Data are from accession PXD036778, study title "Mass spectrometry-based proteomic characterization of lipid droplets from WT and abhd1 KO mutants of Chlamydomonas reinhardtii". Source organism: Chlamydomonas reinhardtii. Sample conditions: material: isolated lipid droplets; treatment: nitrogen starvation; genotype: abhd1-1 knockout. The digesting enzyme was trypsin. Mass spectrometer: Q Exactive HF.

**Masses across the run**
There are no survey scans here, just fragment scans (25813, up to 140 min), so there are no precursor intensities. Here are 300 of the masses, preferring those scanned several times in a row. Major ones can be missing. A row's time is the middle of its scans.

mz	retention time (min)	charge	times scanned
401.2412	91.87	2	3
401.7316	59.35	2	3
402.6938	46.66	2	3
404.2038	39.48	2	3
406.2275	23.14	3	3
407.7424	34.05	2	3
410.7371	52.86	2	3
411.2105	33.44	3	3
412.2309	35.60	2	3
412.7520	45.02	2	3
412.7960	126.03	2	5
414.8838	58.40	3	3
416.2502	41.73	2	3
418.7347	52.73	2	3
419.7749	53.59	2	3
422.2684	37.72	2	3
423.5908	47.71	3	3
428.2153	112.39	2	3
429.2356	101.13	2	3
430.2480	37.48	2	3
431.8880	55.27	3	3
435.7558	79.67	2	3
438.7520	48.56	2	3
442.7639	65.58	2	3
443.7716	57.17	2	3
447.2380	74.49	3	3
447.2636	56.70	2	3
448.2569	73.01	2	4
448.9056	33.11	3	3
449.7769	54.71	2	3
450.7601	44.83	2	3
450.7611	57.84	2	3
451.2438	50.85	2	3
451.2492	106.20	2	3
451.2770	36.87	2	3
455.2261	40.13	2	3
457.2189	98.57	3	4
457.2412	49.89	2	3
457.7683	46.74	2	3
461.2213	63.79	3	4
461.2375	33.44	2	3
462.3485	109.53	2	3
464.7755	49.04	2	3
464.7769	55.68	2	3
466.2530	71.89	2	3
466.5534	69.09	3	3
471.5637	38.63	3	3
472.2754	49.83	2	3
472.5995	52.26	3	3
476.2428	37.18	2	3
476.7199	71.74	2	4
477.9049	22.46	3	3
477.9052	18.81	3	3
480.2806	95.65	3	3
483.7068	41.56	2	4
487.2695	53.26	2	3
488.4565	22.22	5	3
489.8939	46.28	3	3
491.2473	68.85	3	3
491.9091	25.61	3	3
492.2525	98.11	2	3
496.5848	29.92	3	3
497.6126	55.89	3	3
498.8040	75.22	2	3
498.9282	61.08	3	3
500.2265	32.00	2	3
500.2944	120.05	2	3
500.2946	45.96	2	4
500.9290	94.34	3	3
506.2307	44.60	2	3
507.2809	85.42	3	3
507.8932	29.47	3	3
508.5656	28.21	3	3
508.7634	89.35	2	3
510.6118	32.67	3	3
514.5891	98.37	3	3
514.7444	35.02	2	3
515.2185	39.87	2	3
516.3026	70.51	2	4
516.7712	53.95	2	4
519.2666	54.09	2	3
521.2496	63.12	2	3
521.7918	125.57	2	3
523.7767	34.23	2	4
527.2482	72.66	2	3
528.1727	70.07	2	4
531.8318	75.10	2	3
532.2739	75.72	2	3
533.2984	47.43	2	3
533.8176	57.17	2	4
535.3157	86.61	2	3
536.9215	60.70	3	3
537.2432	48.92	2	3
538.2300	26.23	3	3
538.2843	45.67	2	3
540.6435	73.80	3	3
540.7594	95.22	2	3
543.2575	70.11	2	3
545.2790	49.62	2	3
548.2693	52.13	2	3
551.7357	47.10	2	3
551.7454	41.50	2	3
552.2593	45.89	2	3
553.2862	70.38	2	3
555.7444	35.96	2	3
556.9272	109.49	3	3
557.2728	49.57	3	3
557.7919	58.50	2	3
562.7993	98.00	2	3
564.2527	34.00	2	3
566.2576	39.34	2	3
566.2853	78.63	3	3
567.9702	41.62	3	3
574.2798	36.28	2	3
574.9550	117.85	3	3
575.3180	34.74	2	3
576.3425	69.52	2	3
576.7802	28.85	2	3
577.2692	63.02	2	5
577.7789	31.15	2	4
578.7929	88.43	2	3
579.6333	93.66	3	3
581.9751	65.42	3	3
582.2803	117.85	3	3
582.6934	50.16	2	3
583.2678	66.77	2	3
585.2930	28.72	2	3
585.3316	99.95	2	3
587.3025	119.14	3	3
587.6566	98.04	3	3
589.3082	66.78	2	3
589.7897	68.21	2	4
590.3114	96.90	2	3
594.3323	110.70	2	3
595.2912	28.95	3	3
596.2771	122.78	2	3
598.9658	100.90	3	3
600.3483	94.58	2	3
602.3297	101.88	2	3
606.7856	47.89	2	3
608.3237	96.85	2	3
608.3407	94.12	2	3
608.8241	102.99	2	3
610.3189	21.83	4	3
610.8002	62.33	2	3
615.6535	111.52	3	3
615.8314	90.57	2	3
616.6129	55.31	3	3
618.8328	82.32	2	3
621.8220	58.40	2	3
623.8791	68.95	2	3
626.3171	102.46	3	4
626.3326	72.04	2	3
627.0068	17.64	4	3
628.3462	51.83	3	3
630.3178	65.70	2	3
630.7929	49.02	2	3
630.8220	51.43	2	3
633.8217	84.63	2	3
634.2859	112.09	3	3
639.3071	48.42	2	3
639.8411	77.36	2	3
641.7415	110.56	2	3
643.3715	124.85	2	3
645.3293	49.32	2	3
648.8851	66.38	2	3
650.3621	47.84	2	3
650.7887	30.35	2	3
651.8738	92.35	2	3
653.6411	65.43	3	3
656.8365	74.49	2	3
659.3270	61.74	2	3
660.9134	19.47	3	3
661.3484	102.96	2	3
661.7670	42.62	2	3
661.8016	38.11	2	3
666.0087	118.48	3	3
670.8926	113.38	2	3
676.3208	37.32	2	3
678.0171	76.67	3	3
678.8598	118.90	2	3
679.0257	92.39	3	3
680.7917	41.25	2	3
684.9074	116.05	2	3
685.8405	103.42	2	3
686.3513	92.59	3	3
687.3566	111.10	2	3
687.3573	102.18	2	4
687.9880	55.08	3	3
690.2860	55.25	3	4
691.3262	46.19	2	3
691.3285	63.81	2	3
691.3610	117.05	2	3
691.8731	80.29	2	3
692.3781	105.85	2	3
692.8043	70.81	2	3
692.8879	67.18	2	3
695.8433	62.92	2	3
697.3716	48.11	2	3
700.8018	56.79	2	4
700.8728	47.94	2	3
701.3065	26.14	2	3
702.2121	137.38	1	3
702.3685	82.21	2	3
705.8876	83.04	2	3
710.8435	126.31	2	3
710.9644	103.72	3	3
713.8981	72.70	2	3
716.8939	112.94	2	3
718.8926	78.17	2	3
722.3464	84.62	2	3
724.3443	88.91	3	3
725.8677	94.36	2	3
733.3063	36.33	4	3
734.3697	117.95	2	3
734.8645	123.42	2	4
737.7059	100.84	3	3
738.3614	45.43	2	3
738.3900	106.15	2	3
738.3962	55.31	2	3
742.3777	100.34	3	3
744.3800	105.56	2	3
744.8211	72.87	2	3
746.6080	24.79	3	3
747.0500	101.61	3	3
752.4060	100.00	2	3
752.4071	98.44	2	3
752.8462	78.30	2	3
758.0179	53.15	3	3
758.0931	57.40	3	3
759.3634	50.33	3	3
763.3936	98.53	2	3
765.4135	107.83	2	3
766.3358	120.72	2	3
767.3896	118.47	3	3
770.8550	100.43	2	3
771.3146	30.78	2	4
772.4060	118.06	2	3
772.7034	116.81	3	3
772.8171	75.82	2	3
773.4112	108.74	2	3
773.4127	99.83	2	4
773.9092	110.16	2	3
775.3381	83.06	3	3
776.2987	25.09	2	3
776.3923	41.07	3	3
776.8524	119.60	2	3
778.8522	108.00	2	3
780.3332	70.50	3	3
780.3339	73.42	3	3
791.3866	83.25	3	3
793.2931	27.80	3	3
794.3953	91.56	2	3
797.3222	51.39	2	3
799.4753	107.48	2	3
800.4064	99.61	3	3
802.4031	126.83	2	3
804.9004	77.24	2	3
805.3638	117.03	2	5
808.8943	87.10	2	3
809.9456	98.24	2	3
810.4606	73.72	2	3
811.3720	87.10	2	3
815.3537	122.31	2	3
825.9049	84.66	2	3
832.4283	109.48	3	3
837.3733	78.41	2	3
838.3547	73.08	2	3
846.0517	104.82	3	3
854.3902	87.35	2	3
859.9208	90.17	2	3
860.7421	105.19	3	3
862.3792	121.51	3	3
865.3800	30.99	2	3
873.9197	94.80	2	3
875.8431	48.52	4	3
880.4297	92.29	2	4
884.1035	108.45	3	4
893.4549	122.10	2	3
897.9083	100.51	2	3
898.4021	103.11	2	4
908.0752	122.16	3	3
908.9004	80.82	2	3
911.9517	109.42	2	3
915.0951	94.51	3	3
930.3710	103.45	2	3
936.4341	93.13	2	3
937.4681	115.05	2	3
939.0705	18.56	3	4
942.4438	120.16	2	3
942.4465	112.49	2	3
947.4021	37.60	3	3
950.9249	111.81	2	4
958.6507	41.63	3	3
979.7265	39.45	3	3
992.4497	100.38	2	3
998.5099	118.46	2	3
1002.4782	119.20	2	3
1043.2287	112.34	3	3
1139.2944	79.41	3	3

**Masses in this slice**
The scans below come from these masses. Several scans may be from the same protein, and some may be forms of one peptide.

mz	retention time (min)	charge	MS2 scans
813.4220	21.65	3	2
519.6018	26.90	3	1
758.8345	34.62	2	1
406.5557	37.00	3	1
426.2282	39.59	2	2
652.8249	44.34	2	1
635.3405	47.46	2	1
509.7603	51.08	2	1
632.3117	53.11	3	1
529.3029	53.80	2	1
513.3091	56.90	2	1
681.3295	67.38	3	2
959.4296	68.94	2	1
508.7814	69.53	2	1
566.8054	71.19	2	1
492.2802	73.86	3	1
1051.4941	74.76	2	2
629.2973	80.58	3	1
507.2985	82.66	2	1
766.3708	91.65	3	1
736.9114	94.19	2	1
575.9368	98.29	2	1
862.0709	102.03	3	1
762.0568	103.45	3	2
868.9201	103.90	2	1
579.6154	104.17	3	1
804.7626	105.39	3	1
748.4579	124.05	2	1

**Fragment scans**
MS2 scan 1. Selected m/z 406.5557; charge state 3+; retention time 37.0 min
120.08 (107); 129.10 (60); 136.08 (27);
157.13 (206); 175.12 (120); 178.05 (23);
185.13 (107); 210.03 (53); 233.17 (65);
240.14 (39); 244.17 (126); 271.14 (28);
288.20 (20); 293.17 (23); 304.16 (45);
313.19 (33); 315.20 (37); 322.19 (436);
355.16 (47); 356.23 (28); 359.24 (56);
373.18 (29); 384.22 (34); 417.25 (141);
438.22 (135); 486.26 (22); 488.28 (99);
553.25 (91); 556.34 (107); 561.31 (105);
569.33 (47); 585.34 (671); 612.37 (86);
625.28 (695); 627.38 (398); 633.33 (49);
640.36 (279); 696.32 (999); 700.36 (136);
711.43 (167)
What it could be:
- FIEKDPALER (prob. 99%)
Source protein: Clp R domain-containing protein (CHLRE_11g467575v5, A0A2K3D7B7)
Fragment assignments:
- 120.08: immonium F
- 175.12: y1
- 233.17: a2
- 293.17: y5++
- 304.16: y2
- 355.16: internal EKD-H2O
- 373.18: internal EKD
- 417.25: y3
- 486.26: internal IEKD
- 488.28: y4
- 585.34: y5
- 633.33: b5
- 700.36: y6

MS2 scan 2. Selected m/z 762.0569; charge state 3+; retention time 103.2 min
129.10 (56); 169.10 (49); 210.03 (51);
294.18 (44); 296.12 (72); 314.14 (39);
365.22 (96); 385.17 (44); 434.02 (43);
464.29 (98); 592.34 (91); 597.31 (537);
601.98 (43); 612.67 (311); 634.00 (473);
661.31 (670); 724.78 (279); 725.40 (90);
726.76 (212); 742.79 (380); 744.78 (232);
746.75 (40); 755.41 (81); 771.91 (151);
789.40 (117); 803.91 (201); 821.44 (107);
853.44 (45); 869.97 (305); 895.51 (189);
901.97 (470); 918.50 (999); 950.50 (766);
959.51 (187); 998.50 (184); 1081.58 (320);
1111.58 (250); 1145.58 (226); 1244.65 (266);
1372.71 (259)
What it could be:
- DTPAPPVAVQYWGLKPGANM(ox)R (prob. 90%)
Source protein: Ubiquinol oxidase (AOX1, O65000)
Fragment assignments:
- 294.18: internal PPV
- 296.12: b3-H2O
- 314.14: b3
- 365.22: internal APPV
- 385.17: b4
- 464.29: internal PPVAV
- 592.34: internal PPVAVQ
- 597.31: y6-CH4SO
- 661.31: y6
- 725.40: y7-CH4SO
- 771.91: y14-CH4SO++
- 789.40: y7
- 803.91: y14++
- 821.44: y15-CH4SO++
- 853.44: y15++
- 869.97: y16-CH4SO++
- 895.51: y9-CH4SO
- 901.97: y16++
- 918.50: y17-CH4SO++
- 950.50: y17++
- 959.51: y9
- 1145.58: y10
- 1244.65: y11-CH4SO
- 1372.71: y12-CH4SO

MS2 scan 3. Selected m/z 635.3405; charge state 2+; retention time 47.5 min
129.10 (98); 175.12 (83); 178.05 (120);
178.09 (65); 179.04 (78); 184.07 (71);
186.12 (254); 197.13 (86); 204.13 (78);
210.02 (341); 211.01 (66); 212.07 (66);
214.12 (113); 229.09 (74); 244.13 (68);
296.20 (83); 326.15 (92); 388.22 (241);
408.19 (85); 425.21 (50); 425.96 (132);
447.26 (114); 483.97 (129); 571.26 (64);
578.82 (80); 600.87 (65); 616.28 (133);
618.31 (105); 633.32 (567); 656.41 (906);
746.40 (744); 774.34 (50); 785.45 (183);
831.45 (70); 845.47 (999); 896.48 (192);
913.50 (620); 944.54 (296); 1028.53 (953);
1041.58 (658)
What it could be:
- NNPVVLGESGVGK (prob. 99%)
Source protein: Clp R domain-containing protein (CHLRE_11g467575v5, A0A2K3D7B7)
Fragment assignments:
- 129.10: y1-H2O
- 186.12: y2-H2O
- 197.13: internal PV
- 204.13: y2
- 212.07: b2-NH3
- 214.12: internal GVG
- 229.09: b2
- 244.13: internal SGV
- 296.20: internal PVV
- 326.15: b3
- 408.19: b4-NH3
- 425.21: b4
- 447.26: y5
- 633.32: y7
- 746.40: y8
- 845.47: y9
- 944.54: y10
- 1041.58: y11

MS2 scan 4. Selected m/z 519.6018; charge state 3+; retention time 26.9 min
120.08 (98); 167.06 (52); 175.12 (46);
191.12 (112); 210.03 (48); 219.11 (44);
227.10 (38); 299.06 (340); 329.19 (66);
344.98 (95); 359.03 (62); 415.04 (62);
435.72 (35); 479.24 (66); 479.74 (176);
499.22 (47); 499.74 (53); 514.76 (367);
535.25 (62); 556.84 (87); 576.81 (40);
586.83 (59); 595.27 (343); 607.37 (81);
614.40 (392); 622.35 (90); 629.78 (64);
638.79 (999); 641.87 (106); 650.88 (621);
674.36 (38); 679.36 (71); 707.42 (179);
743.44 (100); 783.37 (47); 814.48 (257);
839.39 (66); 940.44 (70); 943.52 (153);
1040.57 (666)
What it could be:
- ATAGSEPEAEPLTKR (prob. 90%)
Source protein: Heme oxygenase (CHLRE_11g467753v5, A0A2K3D7X1)
Fragment assignments:
- 175.12: y1
- 614.40: y5
- 743.44: y6
- 814.48: y7
- 943.52: y8
- 1040.57: y9

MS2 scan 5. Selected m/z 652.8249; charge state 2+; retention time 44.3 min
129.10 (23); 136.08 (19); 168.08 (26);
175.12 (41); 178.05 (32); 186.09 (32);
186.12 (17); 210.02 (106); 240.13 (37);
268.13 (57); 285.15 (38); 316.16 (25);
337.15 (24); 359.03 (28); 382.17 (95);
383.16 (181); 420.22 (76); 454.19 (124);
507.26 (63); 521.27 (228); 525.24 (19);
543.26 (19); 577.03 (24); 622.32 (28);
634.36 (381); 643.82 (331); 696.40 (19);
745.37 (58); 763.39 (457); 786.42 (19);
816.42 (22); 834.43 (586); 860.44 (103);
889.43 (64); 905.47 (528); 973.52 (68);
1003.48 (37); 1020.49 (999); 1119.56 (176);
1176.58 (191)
What it could be:
- QGVDAAELTSTGR (prob. 99%)
Source protein: Uncharacterized protein (CHLRE_17g722750v5, A8J6H7)
Fragment assignments:
- 168.08: b2-H2O
- 175.12: y1
- 186.09: b2
- 268.13: b3-NH3
- 285.15: b3
- 316.16: y3-NH3
- 382.17: b4-H2O
- 383.16: b4-NH3
- 420.22: y4
- 454.19: b5-NH3
- 521.27: y5
- 634.36: y6
- 643.82: prec-H2O++
- 763.39: y7
- 816.42: y8-H2O
- 834.43: y8
- 905.47: y9
- 1003.48: y10-NH3
- 1020.49: y10
- 1119.56: y11
- 1176.58: y12

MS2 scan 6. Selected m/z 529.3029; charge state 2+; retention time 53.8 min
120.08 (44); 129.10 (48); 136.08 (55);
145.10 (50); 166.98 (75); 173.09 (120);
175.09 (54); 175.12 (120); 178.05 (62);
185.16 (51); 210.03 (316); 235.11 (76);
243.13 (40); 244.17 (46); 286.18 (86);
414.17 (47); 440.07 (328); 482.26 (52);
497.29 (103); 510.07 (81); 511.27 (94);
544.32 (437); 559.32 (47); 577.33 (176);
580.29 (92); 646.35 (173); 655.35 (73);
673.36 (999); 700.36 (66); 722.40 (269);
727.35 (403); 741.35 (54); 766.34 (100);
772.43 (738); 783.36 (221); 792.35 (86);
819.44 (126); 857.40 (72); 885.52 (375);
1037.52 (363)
What it could be:
- TALVEGLAQR (prob. 98%)
Source protein: Clp R domain-containing protein (CHLRE_11g467575v5, A0A2K3D7B7)
Fragment assignments:
- 145.10: a2
- 173.09: b2
- 175.12: y1
- 286.18: b3
- 544.32: y5
- 655.35: y6-H2O
- 673.36: y6
- 772.43: y7
- 885.52: y8

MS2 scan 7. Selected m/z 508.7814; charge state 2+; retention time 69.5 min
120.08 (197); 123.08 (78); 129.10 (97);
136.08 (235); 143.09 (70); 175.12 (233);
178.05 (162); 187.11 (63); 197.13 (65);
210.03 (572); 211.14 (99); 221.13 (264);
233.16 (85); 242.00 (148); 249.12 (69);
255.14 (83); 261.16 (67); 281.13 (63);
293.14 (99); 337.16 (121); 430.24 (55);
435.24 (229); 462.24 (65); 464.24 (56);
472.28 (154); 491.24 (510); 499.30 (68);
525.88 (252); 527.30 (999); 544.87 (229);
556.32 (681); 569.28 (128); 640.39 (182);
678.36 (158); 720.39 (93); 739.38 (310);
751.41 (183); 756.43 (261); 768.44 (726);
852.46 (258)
What it could be:
- TFQLPTGPR (prob. 99%)
Source protein: Peptidase M48 domain-containing protein (CHLRE_06g306650v5, A0A2K3DRD8)
Fragment assignments:
- 120.08: immonium F
- 175.12: y1
- 221.13: a2
- 249.12: b2
- 255.14: y2-NH3
- 430.24: y4
- 527.30: y5
- 640.39: y6
- 751.41: y7-NH3
- 768.44: y7

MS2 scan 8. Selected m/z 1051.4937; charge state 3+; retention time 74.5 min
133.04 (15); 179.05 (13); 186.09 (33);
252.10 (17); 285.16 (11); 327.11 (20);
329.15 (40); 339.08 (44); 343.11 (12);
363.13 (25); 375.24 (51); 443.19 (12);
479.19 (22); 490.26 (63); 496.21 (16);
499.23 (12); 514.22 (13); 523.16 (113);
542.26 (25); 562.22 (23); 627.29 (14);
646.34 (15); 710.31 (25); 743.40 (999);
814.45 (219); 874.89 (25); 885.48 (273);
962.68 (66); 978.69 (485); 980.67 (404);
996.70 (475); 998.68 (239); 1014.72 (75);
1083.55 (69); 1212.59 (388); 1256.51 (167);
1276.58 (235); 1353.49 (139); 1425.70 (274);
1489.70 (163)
What it could be: unknown
Part of the spectrum fits: GQVGGDVNVEM(ox)DAAPGVDLSR (2+), giving b2 186.09, b3 285.16, y3 375.24, y4 490.26, b6 514.22, y7 743.40, y9 885.48, y12 1276.58, y14 1489.70

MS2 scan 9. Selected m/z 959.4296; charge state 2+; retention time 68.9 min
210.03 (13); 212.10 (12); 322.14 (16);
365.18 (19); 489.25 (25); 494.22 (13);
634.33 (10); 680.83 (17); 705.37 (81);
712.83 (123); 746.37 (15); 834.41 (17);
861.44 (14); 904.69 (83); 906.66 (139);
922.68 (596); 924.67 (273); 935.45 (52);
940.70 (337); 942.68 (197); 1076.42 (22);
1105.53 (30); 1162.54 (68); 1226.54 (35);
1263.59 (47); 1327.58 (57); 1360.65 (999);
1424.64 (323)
What it could be:
- ATGYTPTGSM(ox)TEAQW(diox)LR (prob. 40%)
Source protein: Ubiquinol oxidase (AOX1, O65000), if the peptide is right
Fragment assignments:
- 212.10: b3-H2O
- 322.14: internal TGY
- 489.25: y3-NH3
- 494.22: b5
- 634.33: y4
- 680.83: y12-CH4SO++
- 705.37: y5
- 712.83: y12++
- 834.41: y6
- 935.45: y7
- 1162.54: y10-CH4SO
- 1226.54: y10
- 1263.59: y11-CH4SO
- 1327.58: y11
- 1360.65: y12-CH4SO
- 1424.64: y12

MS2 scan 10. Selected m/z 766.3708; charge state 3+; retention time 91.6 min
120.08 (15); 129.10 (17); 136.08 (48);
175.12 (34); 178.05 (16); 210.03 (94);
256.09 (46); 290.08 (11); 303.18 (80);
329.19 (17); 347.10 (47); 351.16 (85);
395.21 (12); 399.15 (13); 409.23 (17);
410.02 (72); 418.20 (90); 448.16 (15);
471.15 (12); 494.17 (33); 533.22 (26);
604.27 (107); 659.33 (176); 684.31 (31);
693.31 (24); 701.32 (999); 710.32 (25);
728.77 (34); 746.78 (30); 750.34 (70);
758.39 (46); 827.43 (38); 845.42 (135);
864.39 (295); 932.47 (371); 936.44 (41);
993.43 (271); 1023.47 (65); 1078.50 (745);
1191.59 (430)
What it could be:
- KVLYNDETDLLEYPADDGAR (prob. 99%)
Source protein: Uncharacterized protein (CHLRE_17g722750v5, A8J6H7)
Fragment assignments:
- 136.08: immonium Y
- 175.12: y1
- 303.18: y3
- 351.16: y7++
- 399.15: internal PADD
- 418.20: y4
- 604.27: y6
- 701.32: y7
- 864.39: y8
- 993.43: y9
- 1078.50: b9
- 1191.59: b10

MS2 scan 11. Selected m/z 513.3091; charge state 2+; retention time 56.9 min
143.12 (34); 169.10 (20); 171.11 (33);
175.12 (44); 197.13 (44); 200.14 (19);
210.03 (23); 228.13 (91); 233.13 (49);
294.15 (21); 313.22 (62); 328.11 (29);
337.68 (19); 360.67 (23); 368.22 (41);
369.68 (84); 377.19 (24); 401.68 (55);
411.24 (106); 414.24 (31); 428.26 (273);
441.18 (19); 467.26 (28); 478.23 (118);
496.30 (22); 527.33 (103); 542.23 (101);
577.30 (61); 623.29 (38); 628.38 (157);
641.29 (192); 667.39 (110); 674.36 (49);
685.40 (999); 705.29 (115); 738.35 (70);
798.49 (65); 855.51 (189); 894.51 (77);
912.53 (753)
What it could be:
- LNLGAATPLR (prob. 90%)
Source protein: Uncharacterized protein (CHLRE_11g467759v5, A0A2K3D7X5)
Fragment assignments:
- 143.12: internal LG-CO
- 171.11: internal LG
- 175.12: y1
- 200.14: a2
- 228.13: b2
- 313.22: a3
- 628.38: y6
- 667.39: y7-H2O
- 685.40: y7
- 798.49: y8
- 894.51: y9-H2O
- 912.53: y9

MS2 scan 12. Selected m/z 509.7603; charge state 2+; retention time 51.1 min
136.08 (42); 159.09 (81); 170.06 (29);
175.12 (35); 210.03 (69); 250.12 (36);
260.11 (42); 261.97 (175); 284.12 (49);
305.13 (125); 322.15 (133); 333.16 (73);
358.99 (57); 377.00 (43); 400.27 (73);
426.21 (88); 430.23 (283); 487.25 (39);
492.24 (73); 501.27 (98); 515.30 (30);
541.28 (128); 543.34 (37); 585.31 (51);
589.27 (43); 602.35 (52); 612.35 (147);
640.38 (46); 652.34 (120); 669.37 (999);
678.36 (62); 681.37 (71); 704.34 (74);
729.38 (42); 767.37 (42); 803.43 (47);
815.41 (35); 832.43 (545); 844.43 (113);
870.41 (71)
What it could be:
- WYGPSRPR (prob. 90%)
Source protein: Chlorophyll a-b binding protein, chloroplastic (CHLRE_02g110750v5, A0A2K3E2Y8)
Fragment assignments:
- 136.08: immonium Y
- 159.09: immonium W
- 515.30: y4
- 612.35: y5
- 652.34: y6-NH3
- 669.37: y6
- 832.43: y7

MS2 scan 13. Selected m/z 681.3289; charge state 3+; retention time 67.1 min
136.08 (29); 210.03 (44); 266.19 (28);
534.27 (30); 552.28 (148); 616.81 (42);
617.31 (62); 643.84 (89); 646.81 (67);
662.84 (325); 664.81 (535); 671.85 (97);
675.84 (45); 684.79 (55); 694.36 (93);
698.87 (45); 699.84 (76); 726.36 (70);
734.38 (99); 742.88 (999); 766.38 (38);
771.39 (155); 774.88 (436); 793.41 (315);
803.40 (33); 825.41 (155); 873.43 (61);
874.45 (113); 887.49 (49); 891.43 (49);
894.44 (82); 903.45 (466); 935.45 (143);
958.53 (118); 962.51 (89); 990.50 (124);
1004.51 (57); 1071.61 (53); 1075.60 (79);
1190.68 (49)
What it could be:
- ATGYTPTGSM(ox)TEAQWLRR (prob. 90%)
Source protein: Ubiquinol oxidase (AOX1, O65000)
Fragment assignments:
- 136.08: immonium Y
- 643.84: y11-CH4SO++
- 675.84: y11++
- 694.36: y12-CH4SO++
- 726.36: y12++
- 742.88: y13-CH4SO++
- 766.38: y13-NH3++
- 774.88: y13++
- 793.41: y14-CH4SO++
- 825.41: y14++
- 903.45: y16-CH4SO++
- 935.45: y16++
- 958.53: y7

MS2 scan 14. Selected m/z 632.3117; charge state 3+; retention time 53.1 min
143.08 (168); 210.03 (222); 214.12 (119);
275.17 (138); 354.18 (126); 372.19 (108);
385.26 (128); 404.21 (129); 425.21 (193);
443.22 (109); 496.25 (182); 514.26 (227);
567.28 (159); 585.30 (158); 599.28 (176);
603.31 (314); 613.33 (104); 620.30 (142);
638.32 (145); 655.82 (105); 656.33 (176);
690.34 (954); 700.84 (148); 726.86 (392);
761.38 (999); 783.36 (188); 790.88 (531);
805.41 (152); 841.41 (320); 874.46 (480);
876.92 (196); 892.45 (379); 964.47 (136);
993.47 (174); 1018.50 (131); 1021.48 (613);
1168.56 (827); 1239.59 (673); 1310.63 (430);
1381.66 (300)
What it could be: unassigned

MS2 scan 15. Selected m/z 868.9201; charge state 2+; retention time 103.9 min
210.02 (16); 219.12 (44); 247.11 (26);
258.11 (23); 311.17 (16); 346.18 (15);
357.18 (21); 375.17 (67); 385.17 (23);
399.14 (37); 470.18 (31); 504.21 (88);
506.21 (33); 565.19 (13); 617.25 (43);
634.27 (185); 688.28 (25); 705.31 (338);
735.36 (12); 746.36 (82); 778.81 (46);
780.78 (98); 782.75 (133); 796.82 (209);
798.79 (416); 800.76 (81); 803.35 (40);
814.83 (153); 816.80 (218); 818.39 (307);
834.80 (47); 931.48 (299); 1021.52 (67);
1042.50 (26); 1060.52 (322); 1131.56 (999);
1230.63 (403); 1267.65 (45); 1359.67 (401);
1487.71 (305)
What it could be:
- TC(cam)HAFVGFLEEEAVK (prob. 90%)
Source protein: Ubiquinol oxidase (AOX1, O65000)
Fragment assignments:
- 399.14: b3
- 470.18: b4
- 617.25: b5
- 818.39: y14++
- 1021.52: y9
- 1267.65: y11
Further peaks fit a co-eluting peptide: M(ox)VQEVAELIAGAC(cam)GGGR (2+), giving b2 247.11, y4 346.18, b3 375.17, b4 504.21, y5 506.21, y7 634.27, y8 705.31, y10 931.48, y11 1060.52, y12 1131.56, y13 1230.63, y14 1359.67

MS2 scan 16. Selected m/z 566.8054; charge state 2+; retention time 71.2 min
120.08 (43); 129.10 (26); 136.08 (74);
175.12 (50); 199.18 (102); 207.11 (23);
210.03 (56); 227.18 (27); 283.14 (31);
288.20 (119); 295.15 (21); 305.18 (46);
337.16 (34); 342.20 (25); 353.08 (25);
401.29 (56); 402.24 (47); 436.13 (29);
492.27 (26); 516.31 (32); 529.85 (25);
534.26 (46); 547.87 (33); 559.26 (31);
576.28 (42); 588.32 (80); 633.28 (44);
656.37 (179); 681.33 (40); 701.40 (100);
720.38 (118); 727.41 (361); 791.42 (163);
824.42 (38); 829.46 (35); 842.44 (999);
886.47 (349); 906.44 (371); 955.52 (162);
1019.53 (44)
What it could be:
- LLDAGM(ox)DIIR (prob. 99%)
Source protein: Pyruvate kinase (CHLRE_05g234700v5, A0A2K3DST4)
Fragment assignments:
- 175.12: y1
- 199.18: a2
- 227.18: b2
- 288.20: y2
- 342.20: b3
- 401.29: y3
- 516.31: y4
- 656.37: y6-CH4SO
- 720.38: y6
- 727.41: y7-CH4SO
- 791.42: y7
- 842.44: y8-CH4SO
- 906.44: y8
- 955.52: y9-CH4SO
- 1019.53: y9

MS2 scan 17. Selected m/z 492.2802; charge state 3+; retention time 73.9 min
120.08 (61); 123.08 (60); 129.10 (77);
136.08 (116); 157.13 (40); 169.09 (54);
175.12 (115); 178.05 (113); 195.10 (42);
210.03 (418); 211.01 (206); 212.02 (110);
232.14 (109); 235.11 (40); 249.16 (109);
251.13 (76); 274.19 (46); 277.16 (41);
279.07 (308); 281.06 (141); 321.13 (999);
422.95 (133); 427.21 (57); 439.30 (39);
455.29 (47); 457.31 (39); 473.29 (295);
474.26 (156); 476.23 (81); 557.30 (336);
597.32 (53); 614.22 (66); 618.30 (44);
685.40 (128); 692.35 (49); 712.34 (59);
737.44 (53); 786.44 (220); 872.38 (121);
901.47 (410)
What it could be:
- IAYLLDTKGPEVR (prob. 99%)
Source protein: Pyruvate kinase (CHLRE_03g144847v5, A0A2K3DV78)
Fragment assignments:
- 136.08: immonium Y
- 157.13: a2
- 175.12: y1
- 274.19: y2
- 557.30: y5
- 685.40: y6
- 786.44: y7
- 901.47: y8

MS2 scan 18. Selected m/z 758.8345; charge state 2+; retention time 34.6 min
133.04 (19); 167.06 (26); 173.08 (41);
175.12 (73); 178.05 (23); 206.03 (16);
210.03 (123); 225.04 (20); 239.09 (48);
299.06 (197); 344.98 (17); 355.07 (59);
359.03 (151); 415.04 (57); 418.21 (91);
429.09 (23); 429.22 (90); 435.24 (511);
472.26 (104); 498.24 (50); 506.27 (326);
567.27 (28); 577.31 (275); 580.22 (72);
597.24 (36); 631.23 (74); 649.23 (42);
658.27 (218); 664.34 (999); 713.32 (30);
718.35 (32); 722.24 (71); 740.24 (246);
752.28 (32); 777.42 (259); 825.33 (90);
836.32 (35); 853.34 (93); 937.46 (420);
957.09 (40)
What it could be:
- TGNRC(triox)C(cam)ISAAPYR (prob. 90%)
Fragment assignments:
- 133.04: immonium C(cam)
- 175.12: y1
- 418.21: y3-NH3
- 429.22: b4
- 435.24: y3
- 506.27: y4
- 577.31: y5
- 580.22: b5
- 664.34: y6
- 722.24: b6-H2O
- 740.24: b6
- 777.42: y7
- 853.34: b7
- 937.46: y8

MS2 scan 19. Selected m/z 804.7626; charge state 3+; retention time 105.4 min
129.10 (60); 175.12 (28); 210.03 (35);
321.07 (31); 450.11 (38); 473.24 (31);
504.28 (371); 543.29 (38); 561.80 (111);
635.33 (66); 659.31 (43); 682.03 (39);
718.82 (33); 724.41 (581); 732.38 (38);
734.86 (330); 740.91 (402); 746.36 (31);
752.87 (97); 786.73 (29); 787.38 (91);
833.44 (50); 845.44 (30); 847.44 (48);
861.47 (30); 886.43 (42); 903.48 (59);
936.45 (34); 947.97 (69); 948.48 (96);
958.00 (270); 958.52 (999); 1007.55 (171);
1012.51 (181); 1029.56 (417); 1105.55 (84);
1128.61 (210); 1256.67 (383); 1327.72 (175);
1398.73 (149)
What it could be:
- (fo)-LDLKPGAGSFAAGAVAPHPGINPAR (prob. 25%)
- LDLK(fo)PGAGSFAAGAVAPHPGINPAR (prob. 10%)
Source protein: Ubiquinol oxidase (AOX1, O65000), if the peptide is right
Fragment assignments (best match):
- 175.12: y1
- 543.29: b11++
- 635.33: b6-NH3
- 724.41: y7
- 845.44: y18++
- 861.47: y8
- 958.00: y21++
- 958.52: y9
- 1029.56: y10
- 1128.61: y11
- 1256.67: y13
- 1327.72: y14
- 1398.73: y15

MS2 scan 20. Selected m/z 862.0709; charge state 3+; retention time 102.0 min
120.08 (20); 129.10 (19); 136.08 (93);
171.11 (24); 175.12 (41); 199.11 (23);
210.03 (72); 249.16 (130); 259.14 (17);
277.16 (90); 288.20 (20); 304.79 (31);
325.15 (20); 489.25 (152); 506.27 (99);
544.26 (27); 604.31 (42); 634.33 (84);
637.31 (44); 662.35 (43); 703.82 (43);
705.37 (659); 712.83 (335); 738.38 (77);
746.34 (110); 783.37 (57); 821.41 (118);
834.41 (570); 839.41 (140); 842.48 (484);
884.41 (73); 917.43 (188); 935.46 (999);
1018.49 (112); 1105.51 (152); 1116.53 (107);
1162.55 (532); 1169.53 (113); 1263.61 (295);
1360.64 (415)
What it could be:
- YLFDKATGYTPTGSM(ox)TEAQW(diox)LR (prob. 90%)
Source protein: Ubiquinol oxidase (AOX1, O65000)
Fragment assignments:
- 120.08: immonium F
- 136.08: immonium Y
- 171.11: internal TP-CO
- 175.12: y1
- 199.11: internal TP
- 249.16: a2
- 259.14: b2-H2O
- 277.16: b2
- 288.20: y2
- 489.25: y3-NH3
- 506.27: y3
- 634.33: y4
- 703.82: y12-H2O++
- 705.37: y5
- 712.83: y12++
- 738.38: b6
- 821.41: b7-H2O
- 834.41: y6
- 917.43: y7-H2O
- 935.46: y7
- 1162.55: y10-CH4SO
- 1169.53: y9

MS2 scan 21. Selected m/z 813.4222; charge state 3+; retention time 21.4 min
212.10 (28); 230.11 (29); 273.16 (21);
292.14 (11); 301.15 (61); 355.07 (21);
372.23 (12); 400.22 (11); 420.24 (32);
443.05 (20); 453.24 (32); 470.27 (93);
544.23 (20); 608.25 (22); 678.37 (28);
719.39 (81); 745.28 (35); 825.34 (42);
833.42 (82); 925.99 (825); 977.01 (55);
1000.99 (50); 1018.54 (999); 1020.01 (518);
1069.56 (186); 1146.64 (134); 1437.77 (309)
What it could be:
- ATGAVSTPAASSPGHKPAATHAPPTR (prob. 90%)
Source protein: Ubiquinol oxidase (AOX1, O65000)
Fragment assignments:
- 212.10: b3-H2O
- 230.11: b3
- 273.16: a4
- 301.15: b4
- 372.23: a5
- 400.22: b5
- 420.24: internal PGHK
- 453.24: y4-NH3
- 470.27: y4
- 678.37: y6
- 719.39: y14++
- 833.42: y8-NH3
- 925.99: y19++
- 1018.54: y10
- 1020.01: y21++
- 1069.56: y22++
- 1146.64: y11
- 1437.77: y14

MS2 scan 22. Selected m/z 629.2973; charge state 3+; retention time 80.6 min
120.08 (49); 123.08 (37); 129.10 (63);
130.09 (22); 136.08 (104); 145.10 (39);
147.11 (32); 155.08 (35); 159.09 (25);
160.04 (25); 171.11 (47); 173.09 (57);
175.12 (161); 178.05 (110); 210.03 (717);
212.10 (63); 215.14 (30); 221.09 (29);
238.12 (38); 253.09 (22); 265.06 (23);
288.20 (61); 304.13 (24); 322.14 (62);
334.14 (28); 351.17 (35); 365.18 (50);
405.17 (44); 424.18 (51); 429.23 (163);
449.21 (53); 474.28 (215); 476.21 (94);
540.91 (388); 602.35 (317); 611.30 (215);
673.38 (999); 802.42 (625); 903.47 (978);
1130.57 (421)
What it could be:
- ATGYTPTGSM(ox)TEAQWLR (prob. 99%)
Source protein: Ubiquinol oxidase (AOX1, O65000)
Fragment assignments:
- 136.08: immonium Y
- 145.10: a2
- 155.08: b2-H2O
- 159.09: immonium W
- 173.09: b2
- 175.12: y1
- 212.10: b3-H2O
- 221.09: internal GY
- 288.20: y2
- 304.13: internal TGY-H2O
- 322.14: internal TGY
- 474.28: y3
- 476.21: b5-H2O
- 602.35: y4
- 673.38: y5
- 802.42: y6
- 903.47: y7
- 1130.57: y10-CH4SO

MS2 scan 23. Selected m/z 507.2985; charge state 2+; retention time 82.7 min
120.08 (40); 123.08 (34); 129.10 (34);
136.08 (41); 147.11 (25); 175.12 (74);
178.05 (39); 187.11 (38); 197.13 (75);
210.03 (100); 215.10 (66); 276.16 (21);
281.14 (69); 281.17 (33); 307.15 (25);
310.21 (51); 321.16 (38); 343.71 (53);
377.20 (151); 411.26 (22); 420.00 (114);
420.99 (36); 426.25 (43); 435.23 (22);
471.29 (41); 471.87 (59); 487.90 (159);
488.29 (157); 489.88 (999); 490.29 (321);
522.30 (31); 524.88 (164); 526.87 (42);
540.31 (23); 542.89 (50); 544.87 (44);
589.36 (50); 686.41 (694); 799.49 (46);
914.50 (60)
What it could be:
- VDIPVLTEK (prob. 99%)
Source protein: Pyruvate kinase (CHLRE_05g234700v5, A0A2K3DST4)
Fragment assignments:
- 129.10: y1-H2O
- 147.11: y1
- 187.11: a2
- 215.10: b2
- 276.16: y2
- 310.21: internal IPV
- 343.71: y6++
- 377.20: y3
- 411.26: internal PVLT
- 490.29: y4
- 589.36: y5
- 686.41: y6
- 799.49: y7

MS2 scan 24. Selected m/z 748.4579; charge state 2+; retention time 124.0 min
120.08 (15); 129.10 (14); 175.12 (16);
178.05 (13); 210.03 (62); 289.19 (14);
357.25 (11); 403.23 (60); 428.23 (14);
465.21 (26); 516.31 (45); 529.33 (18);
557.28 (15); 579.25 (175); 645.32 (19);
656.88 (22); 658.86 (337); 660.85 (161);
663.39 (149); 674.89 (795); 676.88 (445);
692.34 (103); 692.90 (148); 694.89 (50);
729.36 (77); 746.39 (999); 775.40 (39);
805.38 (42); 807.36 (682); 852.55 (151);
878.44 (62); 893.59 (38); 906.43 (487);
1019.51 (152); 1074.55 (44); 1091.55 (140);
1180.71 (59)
What it could be:
- TTLTNLPLITAPIK (prob. 45%)
Source protein: Pyruvate kinase (CHLRE_05g234700v5, A0A2K3DST4), if the peptide is right
Fragment assignments:
- 129.10: y1-H2O
- 357.25: y3
- 529.33: y5
- 852.55: y8
- 1180.71: y11

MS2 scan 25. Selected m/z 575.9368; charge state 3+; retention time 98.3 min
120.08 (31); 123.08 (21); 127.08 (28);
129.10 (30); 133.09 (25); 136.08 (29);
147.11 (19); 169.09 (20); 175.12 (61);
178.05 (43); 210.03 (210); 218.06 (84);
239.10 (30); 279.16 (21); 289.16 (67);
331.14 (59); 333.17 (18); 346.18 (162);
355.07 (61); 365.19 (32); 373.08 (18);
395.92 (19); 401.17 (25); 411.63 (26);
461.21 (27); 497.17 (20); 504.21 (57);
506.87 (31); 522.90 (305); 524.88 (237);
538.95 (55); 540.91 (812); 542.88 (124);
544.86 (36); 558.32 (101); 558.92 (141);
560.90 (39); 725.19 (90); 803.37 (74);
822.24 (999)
What it could be: none found

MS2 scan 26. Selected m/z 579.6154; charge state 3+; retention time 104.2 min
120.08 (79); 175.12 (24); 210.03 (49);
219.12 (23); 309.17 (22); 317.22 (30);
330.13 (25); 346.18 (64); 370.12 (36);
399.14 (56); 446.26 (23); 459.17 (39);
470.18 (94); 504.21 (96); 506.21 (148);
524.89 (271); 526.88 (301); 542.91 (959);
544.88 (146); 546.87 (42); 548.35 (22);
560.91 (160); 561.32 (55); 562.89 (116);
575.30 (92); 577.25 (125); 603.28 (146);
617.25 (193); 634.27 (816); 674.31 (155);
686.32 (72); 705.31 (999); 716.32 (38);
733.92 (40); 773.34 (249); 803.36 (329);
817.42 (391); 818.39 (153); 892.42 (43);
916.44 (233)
The same neutral mass as scan 15, at another charge and at about the same time. Recurring here: scan 15's b3, b4, b5 and y14++.
What it could be:
- TC(cam)HAFVGFLEEEAVK (prob. 99%)
Source protein: Ubiquinol oxidase (AOX1, O65000)
Fragment assignments:
- 120.08: immonium F
- 317.22: y3
- 330.13: internal EEA
- 399.14: b3
- 446.26: y4
- 459.17: internal EEEA
- 470.18: b4
- 575.30: y5
- 617.25: b5
- 686.32: y6-H2O
- 716.32: b6
- 773.34: b7
- 817.42: y7
- 818.39: y14++

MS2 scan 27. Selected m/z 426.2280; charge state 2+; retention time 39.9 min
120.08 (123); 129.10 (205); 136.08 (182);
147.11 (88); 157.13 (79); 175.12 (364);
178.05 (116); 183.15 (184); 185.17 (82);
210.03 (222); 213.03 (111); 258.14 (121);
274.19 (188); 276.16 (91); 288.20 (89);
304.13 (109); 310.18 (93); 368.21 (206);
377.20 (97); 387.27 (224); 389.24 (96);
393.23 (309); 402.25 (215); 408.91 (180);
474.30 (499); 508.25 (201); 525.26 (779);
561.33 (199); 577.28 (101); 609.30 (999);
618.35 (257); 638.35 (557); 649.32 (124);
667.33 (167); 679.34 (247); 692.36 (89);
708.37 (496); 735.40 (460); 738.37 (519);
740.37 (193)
What it could be:
- LAS(fo)YLEK (prob. 85%)
Fragment assignments:
- 129.10: y1-H2O
- 136.08: immonium Y
- 147.11: y1
- 157.13: a2
- 258.14: y2-H2O
- 276.16: y2
- 389.24: y3
- 649.32: y5-H2O
- 667.33: y5
- 738.37: y6

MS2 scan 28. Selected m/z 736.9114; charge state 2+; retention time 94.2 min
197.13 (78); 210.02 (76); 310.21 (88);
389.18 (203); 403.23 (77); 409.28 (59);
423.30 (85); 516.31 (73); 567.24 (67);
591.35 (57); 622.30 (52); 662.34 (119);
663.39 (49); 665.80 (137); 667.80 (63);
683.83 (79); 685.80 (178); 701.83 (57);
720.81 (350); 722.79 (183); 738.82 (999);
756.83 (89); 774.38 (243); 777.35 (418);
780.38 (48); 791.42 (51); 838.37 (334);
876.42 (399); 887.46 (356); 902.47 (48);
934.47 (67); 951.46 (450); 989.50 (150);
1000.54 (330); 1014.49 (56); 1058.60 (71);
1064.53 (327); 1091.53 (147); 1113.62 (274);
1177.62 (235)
What it could be:
- VPVLLITDSM(ox)AAAR (prob. 90%)
Source protein: Pyruvate kinase (CHLRE_03g144847v5, A0A2K3DV78)
Fragment assignments:
- 197.13: b2
- 310.21: internal PVL
- 409.28: b4
- 423.30: internal PVLL
- 622.30: y6
- 774.38: y8-CH4SO
- 838.37: y8
- 887.46: y9-CH4SO
- 951.46: y9
- 1000.54: y10-CH4SO
- 1113.62: y11-CH4SO
- 1177.62: y11

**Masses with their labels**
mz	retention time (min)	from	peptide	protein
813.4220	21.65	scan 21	ATGAVSTPAASSPGHKPAATHAPPTR	AOX1
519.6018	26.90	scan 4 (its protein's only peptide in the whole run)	ATAGSEPEAEPLTKR	Heme oxygenase (A0A2K3D7X1) (rests on one peptide)
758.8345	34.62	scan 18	TGNRC(triox)C(cam)ISAAPYR	-
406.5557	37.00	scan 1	FIEKDPALER	Clp R domain-containing protein (A0A2K3D7B7)
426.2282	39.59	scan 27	LAS(fo)YLEK	-
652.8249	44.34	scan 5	QGVDAAELTSTGR	Uncharacterized protein (A8J6H7)
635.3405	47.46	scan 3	NNPVVLGESGVGK	Clp R domain-containing protein (A0A2K3D7B7)
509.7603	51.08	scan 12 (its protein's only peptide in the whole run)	WYGPSRPR	Chlorophyll a-b binding protein, chloroplastic (A0A2K3E2Y8) (rests on one peptide)
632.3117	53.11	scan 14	not assigned	-
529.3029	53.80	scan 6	TALVEGLAQR	Clp R domain-containing protein (A0A2K3D7B7)
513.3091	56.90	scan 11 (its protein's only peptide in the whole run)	LNLGAATPLR	Uncharacterized protein (A0A2K3D7X5) (rests on one peptide)
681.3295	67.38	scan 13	ATGYTPTGSM(ox)TEAQWLRR	AOX1
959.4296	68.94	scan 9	ATGYTPTGSM(ox)TEAQW(diox)LR (only a guess)	AOX1, if the peptide is right
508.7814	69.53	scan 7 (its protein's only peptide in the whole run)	TFQLPTGPR	Peptidase M48 domain-containing protein (A0A2K3DRD8) (rests on one peptide)
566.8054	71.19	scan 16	LLDAGM(ox)DIIR	Pyruvate kinase (A0A2K3DST4)
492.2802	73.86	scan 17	IAYLLDTKGPEVR	Pyruvate kinase (A0A2K3DV78)
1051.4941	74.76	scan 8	not assigned	-
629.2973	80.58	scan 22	ATGYTPTGSM(ox)TEAQWLR	AOX1
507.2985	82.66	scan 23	VDIPVLTEK	Pyruvate kinase (A0A2K3DST4)
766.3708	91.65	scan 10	KVLYNDETDLLEYPADDGAR	Uncharacterized protein (A8J6H7)
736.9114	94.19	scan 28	VPVLLITDSM(ox)AAAR	Pyruvate kinase (A0A2K3DV78)
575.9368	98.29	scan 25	not assigned	-
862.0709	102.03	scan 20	YLFDKATGYTPTGSM(ox)TEAQW(diox)LR	AOX1
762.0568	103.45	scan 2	DTPAPPVAVQYWGLKPGANM(ox)R	AOX1
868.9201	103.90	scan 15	TC(cam)HAFVGFLEEEAVK	AOX1
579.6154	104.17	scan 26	TC(cam)HAFVGFLEEEAVK	AOX1
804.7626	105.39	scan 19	(fo)-LDLKPGAGSFAAGAVAPHPGINPAR (only a guess)	AOX1, if the peptide is right
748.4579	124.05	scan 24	TTLTNLPLITAPIK (only a guess)	Pyruvate kinase (A0A2K3DST4), if the peptide is right

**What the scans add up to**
- Scans 1, 3 and 6: 3 peptides of Clp R domain-containing protein (CHLRE_11g467575v5, A0A2K3D7B7). These scans cover residues 214-236 and 359-368 of its 1085 residues.
- Scans 2, 13, 15, 20, 21, 22 and 26: 6 peptides of Ubiquinol oxidase (AOX1, O65000). These scans cover residues 51-76, 161-183, 269-283 and 300-320 of its 360 residues. Scans 9 and 19 may belong here too.
- Scans 5 and 10: 2 peptides of Uncharacterized protein (CHLRE_17g722750v5, A8J6H7). These scans cover residues 49-61 and 178-197 of its 363 residues.
- Scans 16 and 23: 2 peptides of Pyruvate kinase (CHLRE_05g234700v5, A0A2K3DST4). These scans cover residues 332-340 and 739-748 of its 2306 residues. Scan 24 may belong here too.
- Scans 17 and 28: 2 peptides of Pyruvate kinase (CHLRE_03g144847v5, A0A2K3DV78). These scans cover residues 1710-1723 and 2031-2043 of its 2523 residues.